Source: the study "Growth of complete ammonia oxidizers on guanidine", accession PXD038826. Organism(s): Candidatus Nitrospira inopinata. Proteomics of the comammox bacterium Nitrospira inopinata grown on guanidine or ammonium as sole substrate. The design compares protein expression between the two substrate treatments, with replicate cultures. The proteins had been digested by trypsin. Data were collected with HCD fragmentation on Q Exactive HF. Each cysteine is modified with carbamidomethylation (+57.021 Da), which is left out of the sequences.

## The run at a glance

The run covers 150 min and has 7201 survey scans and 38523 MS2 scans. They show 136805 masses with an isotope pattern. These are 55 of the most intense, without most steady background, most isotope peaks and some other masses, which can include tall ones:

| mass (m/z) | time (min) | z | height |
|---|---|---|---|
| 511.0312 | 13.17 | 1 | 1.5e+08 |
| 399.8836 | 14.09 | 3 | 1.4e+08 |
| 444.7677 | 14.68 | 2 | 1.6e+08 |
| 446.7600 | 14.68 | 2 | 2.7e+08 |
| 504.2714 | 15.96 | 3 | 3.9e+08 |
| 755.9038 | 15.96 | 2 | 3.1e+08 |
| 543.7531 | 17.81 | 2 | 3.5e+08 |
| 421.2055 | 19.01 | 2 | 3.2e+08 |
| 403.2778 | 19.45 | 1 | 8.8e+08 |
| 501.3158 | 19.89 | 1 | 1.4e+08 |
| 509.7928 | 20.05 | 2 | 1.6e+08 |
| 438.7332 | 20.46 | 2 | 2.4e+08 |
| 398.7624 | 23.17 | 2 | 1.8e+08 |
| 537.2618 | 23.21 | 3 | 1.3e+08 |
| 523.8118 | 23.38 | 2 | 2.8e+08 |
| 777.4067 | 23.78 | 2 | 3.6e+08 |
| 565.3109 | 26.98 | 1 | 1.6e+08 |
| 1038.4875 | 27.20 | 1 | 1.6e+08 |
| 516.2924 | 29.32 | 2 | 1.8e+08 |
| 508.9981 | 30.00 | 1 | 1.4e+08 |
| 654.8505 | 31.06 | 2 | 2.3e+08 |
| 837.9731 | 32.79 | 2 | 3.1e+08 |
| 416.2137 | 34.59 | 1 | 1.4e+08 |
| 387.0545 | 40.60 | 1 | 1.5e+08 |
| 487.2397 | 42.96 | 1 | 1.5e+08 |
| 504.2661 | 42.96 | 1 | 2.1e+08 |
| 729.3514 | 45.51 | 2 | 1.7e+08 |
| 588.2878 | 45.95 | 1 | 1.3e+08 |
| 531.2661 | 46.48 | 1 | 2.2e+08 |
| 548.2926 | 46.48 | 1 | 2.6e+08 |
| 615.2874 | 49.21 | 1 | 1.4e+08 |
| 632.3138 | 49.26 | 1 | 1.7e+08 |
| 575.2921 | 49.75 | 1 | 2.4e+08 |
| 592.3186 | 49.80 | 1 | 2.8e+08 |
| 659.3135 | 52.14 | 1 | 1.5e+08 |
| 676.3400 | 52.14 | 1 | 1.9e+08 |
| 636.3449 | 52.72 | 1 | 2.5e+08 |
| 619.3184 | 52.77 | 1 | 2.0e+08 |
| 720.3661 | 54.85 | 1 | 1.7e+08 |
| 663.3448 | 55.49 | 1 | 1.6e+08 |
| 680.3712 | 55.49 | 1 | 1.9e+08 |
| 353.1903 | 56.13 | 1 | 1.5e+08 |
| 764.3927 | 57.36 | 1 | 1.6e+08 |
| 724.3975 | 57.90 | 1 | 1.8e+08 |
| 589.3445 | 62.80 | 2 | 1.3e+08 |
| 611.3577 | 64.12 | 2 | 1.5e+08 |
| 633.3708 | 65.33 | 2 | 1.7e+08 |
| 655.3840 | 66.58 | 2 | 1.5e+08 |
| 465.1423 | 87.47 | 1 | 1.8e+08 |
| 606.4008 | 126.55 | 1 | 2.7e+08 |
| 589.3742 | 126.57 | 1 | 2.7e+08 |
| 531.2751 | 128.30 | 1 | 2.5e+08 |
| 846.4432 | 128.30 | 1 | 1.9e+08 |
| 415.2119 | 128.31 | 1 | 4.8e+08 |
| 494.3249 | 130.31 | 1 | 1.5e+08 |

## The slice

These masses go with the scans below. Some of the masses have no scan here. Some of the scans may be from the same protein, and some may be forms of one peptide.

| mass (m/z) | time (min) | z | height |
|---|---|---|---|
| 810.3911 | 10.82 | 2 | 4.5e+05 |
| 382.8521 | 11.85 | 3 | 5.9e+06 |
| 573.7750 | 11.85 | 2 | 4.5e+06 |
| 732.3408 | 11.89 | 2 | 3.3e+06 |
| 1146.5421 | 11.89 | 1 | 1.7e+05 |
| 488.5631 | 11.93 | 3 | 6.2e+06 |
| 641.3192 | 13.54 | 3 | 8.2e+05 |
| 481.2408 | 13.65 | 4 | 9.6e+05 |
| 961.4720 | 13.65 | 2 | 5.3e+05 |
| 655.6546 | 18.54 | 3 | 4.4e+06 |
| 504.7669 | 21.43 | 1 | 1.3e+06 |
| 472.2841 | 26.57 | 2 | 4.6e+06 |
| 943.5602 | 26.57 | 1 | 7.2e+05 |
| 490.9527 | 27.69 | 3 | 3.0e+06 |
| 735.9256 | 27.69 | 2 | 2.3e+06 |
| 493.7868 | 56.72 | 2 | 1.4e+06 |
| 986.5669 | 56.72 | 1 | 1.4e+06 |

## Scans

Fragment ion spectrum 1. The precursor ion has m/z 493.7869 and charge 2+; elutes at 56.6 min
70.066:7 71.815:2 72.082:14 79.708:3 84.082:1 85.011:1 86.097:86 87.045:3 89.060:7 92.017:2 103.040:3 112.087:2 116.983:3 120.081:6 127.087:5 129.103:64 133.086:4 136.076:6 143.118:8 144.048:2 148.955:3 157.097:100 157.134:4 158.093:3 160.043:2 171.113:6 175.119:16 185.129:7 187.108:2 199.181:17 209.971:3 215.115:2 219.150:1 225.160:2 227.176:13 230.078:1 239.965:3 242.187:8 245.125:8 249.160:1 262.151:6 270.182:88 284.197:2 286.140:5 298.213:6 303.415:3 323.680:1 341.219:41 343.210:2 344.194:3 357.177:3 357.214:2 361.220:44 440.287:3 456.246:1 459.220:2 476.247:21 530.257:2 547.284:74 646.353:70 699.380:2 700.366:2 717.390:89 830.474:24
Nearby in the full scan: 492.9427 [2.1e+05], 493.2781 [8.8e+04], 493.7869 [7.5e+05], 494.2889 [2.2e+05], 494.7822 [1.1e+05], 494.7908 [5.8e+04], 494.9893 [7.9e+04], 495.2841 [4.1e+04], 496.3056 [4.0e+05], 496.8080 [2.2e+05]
Possible peptides: {"(+43.01)-LLAVADVSR": "90%"}
Fragment annotation:
157.10	b1+
717.39	y7+
270.18	b2+
86.10	immonium L/I
547.28	y5+
646.35	y6+
129.10	a1+
361.22	y3+
341.22	b3+
830.47	y8+
476.25	y4+
175.12	y1+
72.08	immonium V
143.12	AV-CO internal
245.13	y2-NH3+
242.19	a2+
185.13	LA internal
171.11	AV internal
262.15	y2+
286.14	VAD internal
157.13	LA-CO internal
440.29	b4+
357.18	AVAD internal
344.19	y3-NH3+
158.09	y1-NH3+
112.09	immonium R-NH3
187.11	VS internal
284.20	LAV internal
530.26	y5-NH3+
459.22	y4-NH3+
700.37	y7-NH3+
343.21	y3-H2O+
699.38	y7-H2O+
323.68	y6++

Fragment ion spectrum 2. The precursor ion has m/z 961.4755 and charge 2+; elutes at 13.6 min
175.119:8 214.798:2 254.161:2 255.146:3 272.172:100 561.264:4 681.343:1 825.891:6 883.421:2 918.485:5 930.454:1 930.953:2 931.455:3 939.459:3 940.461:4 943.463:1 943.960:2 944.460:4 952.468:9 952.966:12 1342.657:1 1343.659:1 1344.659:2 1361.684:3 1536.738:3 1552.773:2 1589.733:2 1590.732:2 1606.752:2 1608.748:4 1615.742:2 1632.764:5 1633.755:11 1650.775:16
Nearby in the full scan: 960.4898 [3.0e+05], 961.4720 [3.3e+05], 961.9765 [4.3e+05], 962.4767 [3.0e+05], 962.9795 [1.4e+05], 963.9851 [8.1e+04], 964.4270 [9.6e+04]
Possible peptides: {"RITRPETGTAYDSSDPR": "90%"}
Fragment annotation:
272.17	y2+
1650.78	b15+
952.97	prec-NH3++
1633.76	b15-NH3+
952.47	prec-H2O++
175.12	y1+
825.89	b15++
1632.76	b15-H2O+
561.26	y5+
1361.68	b12+
255.15	y2-NH3+
883.42	y16++
254.16	y2-H2O+
1344.66	b12-NH3+
681.34	b12++

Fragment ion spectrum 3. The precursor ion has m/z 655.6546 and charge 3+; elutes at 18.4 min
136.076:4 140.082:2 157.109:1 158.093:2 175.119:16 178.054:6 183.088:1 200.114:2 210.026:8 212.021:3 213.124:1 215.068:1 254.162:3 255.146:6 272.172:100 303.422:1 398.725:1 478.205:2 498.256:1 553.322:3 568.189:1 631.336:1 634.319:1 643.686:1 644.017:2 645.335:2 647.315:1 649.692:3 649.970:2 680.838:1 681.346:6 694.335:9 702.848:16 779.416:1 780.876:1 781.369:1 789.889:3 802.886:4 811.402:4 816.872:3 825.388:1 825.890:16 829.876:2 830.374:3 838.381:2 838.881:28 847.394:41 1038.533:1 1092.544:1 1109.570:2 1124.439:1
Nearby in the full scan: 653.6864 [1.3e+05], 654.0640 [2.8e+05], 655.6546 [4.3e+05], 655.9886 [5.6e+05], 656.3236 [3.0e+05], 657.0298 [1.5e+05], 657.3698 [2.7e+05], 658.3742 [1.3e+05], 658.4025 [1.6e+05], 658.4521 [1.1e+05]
Possible peptides: {"(+43.01)-RITRPETGTAYDSSDPR": "40%"}
Fragment annotation:
272.17	y2+
847.39	b15++
838.88	b15-NH3++
175.12	y1+
702.85	b12++
694.34	b12-NH3++
255.15	y2-NH3+
136.08	immonium Y
254.16	y2-H2O+
553.32	b4-NH3+
1109.57	b10-NH3+
838.38	b15-H2O++
158.09	y1-NH3+
645.34	b11++
200.11	b1+
781.37	b14-NH3++
779.42	b6-NH3+
157.11	y1-H2O+
398.73	b6++
780.88	b14-H2O++
1038.53	b9-NH3+

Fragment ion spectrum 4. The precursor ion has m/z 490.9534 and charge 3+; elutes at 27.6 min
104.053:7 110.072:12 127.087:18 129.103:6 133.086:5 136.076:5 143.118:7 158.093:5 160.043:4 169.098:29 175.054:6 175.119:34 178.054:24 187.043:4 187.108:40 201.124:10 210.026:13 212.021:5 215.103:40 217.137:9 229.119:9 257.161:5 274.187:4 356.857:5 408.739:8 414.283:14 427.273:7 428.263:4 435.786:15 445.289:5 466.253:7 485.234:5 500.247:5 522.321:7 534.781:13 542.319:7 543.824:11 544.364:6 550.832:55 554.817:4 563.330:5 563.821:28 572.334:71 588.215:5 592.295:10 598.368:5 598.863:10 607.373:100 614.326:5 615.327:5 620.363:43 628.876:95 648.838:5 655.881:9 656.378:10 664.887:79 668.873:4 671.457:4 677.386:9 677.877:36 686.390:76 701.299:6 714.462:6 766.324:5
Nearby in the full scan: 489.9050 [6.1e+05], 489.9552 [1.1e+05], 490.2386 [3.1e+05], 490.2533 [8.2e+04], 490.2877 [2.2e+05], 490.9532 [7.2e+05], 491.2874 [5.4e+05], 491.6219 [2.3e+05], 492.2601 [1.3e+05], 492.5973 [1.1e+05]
Possible peptides: {"VDLGTDRGIVK(+43.01)VR": "90%"}
Fragment annotation:
628.88	y11++
686.39	y12++
572.33	y10++
620.36	y11-NH3++
215.10	b2+
187.11	a2+
677.88	y12-NH3++
175.12	y1+
563.82	y10-NH3++
435.79	y7++
543.82	y9++
201.12	DL-CO internal
677.39	y12-H2O++
229.12	DL internal
427.27	y7-NH3++
714.46	y6+
257.16	y2-NH3+
563.33	y10-H2O++
445.29	y3+
158.09	y1-NH3+
428.26	y3-NH3+
274.19	y2+

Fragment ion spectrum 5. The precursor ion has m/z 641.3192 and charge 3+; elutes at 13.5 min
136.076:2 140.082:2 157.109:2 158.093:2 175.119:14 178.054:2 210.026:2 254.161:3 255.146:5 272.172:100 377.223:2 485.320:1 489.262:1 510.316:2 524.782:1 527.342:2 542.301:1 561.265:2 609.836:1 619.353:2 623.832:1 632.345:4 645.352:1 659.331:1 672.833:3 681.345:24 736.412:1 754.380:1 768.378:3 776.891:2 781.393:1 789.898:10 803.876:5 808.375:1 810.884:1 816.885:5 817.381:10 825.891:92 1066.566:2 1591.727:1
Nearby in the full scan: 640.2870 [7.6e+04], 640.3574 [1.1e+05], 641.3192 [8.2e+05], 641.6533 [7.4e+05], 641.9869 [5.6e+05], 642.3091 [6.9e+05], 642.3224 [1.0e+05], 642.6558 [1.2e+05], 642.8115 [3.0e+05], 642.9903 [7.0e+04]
The same neutral mass as scan 2, at another charge and at about the same time. Recurring here: scan 2's b12++, b15++, y1+, y2+ and y5+.
Possible peptides: {"RITRPETGTAYDSSDPR": "99%"}
Fragment annotation:
272.17	y2+
825.89	b15++
681.35	b12++
175.12	y1+
817.38	b15-NH3++
255.15	y2-NH3+
816.89	b15-H2O++
672.83	b12-NH3++
768.38	b14++
254.16	y2-H2O+
136.08	immonium Y
1066.57	b10-NH3+
377.22	b6++
510.32	b4-NH3+
157.11	y1-H2O+
158.09	y1-NH3+
527.34	b4+
561.27	y5+
623.83	b11++
542.30	b10++
736.41	b6-NH3+

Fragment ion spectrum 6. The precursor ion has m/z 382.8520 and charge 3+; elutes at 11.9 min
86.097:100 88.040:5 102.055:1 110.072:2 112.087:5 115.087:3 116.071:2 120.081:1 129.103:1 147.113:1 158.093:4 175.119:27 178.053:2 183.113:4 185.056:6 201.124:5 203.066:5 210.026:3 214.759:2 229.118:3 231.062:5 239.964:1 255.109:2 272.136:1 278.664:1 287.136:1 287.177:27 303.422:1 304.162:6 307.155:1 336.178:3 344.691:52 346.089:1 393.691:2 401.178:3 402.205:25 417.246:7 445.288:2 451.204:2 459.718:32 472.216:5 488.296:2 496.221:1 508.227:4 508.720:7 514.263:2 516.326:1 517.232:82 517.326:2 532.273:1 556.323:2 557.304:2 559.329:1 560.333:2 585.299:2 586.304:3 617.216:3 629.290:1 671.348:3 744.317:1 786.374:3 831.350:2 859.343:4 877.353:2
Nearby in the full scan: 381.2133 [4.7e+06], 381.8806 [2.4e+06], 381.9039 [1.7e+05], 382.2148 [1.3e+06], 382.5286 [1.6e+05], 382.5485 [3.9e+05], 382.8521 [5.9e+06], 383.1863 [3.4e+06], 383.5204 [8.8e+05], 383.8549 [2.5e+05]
Possible peptides: {"IDDDDRIER": "99%"}
Fragment annotation:
86.10	immonium L/I
517.23	y8++
344.69	y5++
459.72	y7++
175.12	y1+
287.18	y4++
402.21	y6++
417.25	y3+
508.72	y8-NH3++
304.16	y2+
88.04	immonium D
231.06	DD internal
201.12	a2+
112.09	immonium R-NH3
203.07	DD-CO internal
508.23	y8-H2O++
158.09	y1-NH3+
786.37	y6-NH3+
671.35	y5-NH3+
336.18	y5-NH3++
229.12	b2+
556.32	y4-NH3+
514.26	DRIE internal
451.20	y7-NH3++
393.69	y6-NH3++
346.09	DDD internal
102.06	immonium E
287.14	y2-NH3+
278.66	y4-NH3++
272.14	DR internal

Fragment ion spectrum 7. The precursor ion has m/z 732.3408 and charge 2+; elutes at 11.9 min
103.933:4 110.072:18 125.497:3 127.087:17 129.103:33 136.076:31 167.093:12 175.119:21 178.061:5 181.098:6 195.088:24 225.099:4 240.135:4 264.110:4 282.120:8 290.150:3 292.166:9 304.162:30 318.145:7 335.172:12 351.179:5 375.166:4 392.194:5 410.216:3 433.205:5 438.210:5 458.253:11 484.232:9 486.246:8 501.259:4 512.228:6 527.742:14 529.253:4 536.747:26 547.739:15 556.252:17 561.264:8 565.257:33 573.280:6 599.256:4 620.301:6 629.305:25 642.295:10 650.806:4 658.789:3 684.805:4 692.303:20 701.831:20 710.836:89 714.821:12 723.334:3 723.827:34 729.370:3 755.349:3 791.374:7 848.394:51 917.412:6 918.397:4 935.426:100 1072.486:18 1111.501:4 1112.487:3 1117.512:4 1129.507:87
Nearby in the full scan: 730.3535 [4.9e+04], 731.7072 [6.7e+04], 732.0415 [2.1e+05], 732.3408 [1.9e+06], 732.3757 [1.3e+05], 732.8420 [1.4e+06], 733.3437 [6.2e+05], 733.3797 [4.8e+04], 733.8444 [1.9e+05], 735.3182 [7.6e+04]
Possible peptides: {"YK(+43.01)GHSGVMQEER": "80%", "(+43.01)-YKGHSGVMQEER": "5%"}
Fragment annotation under the best match:
935.43	y8+
1129.51	y10+
848.39	y7+
723.83	prec-NH3++
565.26	y10++
136.08	immonium Y
304.16	y2+
536.75	y9++
195.09	GH internal
175.12	y1+
692.30	y5+
110.07	immonium H
1072.49	y9+
556.25	y10-H2O++
527.74	y9-H2O++
167.09	GH-CO internal
335.17	b2+
642.30	y11-NH3++
561.26	y4+
282.12	GHS internal
318.15	b2-NH3+
791.37	y6+
917.41	y8-H2O+
512.23	b4-NH3+
433.21	y3+
392.19	b3+
225.10	HS internal
529.25	b4+
264.11	GHS-H2O internal
918.40	y8-NH3+
599.26	b5-NH3+
650.81	y11++
501.26	a4+
375.17	b3-NH3+
1111.50	y10-H2O+
723.33	prec-H2O++
1112.49	y10-NH3+
755.35	b7-NH3+

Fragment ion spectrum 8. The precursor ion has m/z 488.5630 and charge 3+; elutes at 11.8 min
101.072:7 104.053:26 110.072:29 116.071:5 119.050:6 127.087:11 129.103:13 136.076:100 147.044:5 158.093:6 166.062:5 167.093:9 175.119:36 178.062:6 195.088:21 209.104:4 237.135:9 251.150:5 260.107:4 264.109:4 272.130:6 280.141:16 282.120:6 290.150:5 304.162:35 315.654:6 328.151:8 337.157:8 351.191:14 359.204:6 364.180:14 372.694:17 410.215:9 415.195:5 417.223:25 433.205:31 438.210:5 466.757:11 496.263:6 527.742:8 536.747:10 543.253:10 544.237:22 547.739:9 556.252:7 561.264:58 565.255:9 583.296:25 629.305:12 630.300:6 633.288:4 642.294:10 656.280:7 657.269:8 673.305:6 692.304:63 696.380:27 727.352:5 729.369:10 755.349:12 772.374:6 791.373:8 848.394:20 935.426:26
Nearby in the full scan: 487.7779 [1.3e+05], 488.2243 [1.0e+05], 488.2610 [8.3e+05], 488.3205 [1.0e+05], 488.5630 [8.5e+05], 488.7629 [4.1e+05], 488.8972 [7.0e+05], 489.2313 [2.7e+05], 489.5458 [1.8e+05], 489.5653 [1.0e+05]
Possible peptides: {"(+43.01)-YKGHSGVMQEER": "45%", "YK(+43.01)GHSGVMQEER": "40%"}
Fragment annotation under the best match:
136.08	immonium Y
692.30	y5+
561.26	y4+
175.12	y1+
304.16	y2+
433.21	y3+
110.07	immonium H
935.43	y8+
104.05	immonium M
544.24	y4-NH3+
195.09	GH internal
848.39	y7+
755.35	b7-NH3+
629.31	y11++
536.75	y9++
543.25	y4-H2O+
565.26	y10++
410.22	KGHS internal
167.09	GH-CO internal
337.16	b6++
527.74	y9-H2O++
791.37	y6+
328.15	b6-H2O++
656.28	b6-NH3+
101.07	immonium Q
556.25	y10-H2O++
282.12	GHS internal
772.37	b7+
673.31	b6+
272.13	y4-H2O++
158.09	y1-NH3+
415.20	y3-H2O+
264.11	GHS-H2O internal
260.11	MQ internal

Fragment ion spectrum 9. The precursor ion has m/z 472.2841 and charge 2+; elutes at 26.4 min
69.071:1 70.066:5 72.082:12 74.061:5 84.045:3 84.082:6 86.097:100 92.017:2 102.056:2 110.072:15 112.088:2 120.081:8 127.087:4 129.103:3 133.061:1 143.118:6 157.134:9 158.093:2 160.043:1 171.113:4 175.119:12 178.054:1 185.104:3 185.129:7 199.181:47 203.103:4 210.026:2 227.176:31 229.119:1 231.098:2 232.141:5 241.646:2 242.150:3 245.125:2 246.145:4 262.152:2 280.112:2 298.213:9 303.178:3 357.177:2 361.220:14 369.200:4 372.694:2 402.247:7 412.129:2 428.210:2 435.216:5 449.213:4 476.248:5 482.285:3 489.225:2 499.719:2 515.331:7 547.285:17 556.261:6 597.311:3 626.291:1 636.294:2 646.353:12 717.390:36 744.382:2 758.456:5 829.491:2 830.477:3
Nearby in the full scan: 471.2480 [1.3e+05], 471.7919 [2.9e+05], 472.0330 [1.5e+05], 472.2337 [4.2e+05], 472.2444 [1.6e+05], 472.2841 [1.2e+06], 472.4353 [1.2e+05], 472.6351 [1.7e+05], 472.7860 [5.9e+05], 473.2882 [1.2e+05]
Against scan 1, the neutral mass is about 43.01 Da lighter. The peaks in common include scan 1's y1+, y2+, y3+, y4+, y5+, y6+, y7+ and y8+. Moved by the same mass: scan 1's b2+ to 227.18, b3+ to 298.21.
Possible peptides: {"LLAVADVSR": "99%"}
Fragment annotation:
86.10	immonium L/I
199.18	a2+
717.39	y7+
227.18	b2+
547.29	y5+
361.22	y3+
175.12	y1+
646.35	y6+
72.08	immonium V
298.21	b3+
143.12	AV-CO internal
476.25	y4+
171.11	AV internal
830.48	y8+
245.13	y2-NH3+
357.18	AVAD internal
158.09	y1-NH3+
262.15	y2+
112.09	immonium R-NH3
Likely interfering peptide: LAGSVIGGIR (2+, m/z 471.79): b2+ 185.13, b3+ 242.15, y4+ 402.25, y5+ 515.33, y8+ 758.46, y9+ 829.49

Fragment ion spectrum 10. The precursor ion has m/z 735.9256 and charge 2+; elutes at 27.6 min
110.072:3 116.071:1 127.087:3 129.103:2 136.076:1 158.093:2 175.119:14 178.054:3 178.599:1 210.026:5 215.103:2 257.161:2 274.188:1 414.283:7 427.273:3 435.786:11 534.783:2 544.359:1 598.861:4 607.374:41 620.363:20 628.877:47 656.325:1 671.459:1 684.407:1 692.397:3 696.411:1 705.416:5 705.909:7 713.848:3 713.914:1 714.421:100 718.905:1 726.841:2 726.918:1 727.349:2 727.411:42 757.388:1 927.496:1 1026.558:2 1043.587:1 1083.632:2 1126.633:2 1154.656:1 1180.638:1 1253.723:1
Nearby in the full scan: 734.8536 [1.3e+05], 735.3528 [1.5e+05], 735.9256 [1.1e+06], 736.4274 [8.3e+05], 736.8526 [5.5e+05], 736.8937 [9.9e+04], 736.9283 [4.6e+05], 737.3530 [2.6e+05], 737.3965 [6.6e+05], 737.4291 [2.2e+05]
Same neutral mass as scan 4, at another charge and at about the same time. The peaks in common include scan 4's b2+, y1+, y2+, y7++ and y11++.
Possible peptides: {"VDLGTDRGIVK(+43.01)VR": "90%"}
Fragment annotation:
628.88	y11++
727.41	prec-NH3++
620.36	y11-NH3++
175.12	y1+
435.79	y7++
427.27	y7-NH3++
1026.56	b10+
215.10	b2+
257.16	y2-NH3+
1126.63	y10-NH3+
158.09	y1-NH3+
927.50	b9+
274.19	y2+
544.36	y4+
757.39	b7+
1180.64	b11-NH3+
726.92	prec-H2O++

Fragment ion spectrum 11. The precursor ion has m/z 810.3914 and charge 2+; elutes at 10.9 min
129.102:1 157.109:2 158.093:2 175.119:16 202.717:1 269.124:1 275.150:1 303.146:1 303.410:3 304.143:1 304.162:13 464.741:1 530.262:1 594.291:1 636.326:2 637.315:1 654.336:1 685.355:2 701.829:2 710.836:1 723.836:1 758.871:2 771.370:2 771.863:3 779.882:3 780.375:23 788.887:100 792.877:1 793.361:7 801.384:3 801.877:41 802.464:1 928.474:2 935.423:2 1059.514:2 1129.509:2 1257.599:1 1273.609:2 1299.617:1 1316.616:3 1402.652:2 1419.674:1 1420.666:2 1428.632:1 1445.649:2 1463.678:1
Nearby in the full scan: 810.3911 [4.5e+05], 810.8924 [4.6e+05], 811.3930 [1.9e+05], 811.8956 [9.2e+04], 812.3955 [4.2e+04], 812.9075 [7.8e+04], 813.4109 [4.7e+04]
Possible peptides: {"(+43.01)-RYKGHSGVMQEER": "75%", "RYK(+43.01)GHSGVMQEER": "5%"}
Fragment annotation under the best match:
801.88	prec-NH3++
175.12	y1+
304.16	y2+
1316.62	b11+
801.38	prec-H2O++
935.42	y8+
1129.51	y10+
157.11	y1-H2O+
1420.67	y12+
1445.65	b12+
1402.65	y12-H2O+
701.83	y12-H2O++
158.09	y1-NH3+
1059.51	b9+
928.47	b8+
685.36	b5+
1428.63	b12-NH3+
710.84	y12++
530.26	b9++
594.29	b10++
1257.60	y11+
464.74	b8++

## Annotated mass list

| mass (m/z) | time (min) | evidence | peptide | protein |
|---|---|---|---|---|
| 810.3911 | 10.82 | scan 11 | (+43.01)-RYKGHSGVMQEER (site uncertain) | Uncharacterized protein (A0A0S4KRT9) |
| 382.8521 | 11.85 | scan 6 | IDDDDRIER | Uncharacterized protein (A0A0S4KRT9) |
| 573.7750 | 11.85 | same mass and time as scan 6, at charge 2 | IDDDDRIER | Uncharacterized protein (A0A0S4KRT9) |
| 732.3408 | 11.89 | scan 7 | YK(+43.01)GHSGVMQEER (site uncertain) | Uncharacterized protein (A0A0S4KRT9) |
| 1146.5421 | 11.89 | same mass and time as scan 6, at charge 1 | IDDDDRIER | Uncharacterized protein (A0A0S4KRT9) |
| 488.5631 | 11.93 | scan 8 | (+43.01)-YKGHSGVMQEER (site uncertain) | Uncharacterized protein (A0A0S4KRT9) |
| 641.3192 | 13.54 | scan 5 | RITRPETGTAYDSSDPR | PKD/Chitinase domain-containing protein (A0A0S4KX01) |
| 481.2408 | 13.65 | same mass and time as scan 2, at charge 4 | RITRPETGTAYDSSDPR | PKD/Chitinase domain-containing protein (A0A0S4KX01) |
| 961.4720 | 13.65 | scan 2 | RITRPETGTAYDSSDPR | PKD/Chitinase domain-containing protein (A0A0S4KX01) |
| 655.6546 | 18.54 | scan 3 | (+43.01)-RITRPETGTAYDSSDPR (only a guess) | PKD/Chitinase domain-containing protein (A0A0S4KX01), if the peptide is right |
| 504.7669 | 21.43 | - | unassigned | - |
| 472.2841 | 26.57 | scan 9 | LLAVADVSR | PKD/Chitinase domain-containing protein (A0A0S4KX01) |
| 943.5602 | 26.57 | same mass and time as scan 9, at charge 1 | LLAVADVSR | PKD/Chitinase domain-containing protein (A0A0S4KX01) |
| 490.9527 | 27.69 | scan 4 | VDLGTDRGIVK(+43.01)VR | PKD/Chitinase domain-containing protein (A0A0S4KX01) |
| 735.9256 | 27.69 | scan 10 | VDLGTDRGIVK(+43.01)VR | PKD/Chitinase domain-containing protein (A0A0S4KX01) |
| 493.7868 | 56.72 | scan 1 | (+43.01)-LLAVADVSR | PKD/Chitinase domain-containing protein (A0A0S4KX01) |
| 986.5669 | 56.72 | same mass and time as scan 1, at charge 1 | (+43.01)-LLAVADVSR | PKD/Chitinase domain-containing protein (A0A0S4KX01) |

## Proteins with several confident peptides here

- Scans 1, 2, 4, 5, 9 and 10: 3 peptides of PKD/Chitinase domain-containing protein (NITINOP_1976, A0A0S4KX01, Candidatus Nitrospira). These scans cover residues 57-69, 124-132 and 201-217 of its 353 residues. Scan 3 may belong here too.
- Scans 6, 7, 8 and 11: 3 peptides of Uncharacterized protein (NITINOP_2213, A0A0S4KRT9, Candidatus Nitrospira). These scans cover residues 7-28 of its 58 residues.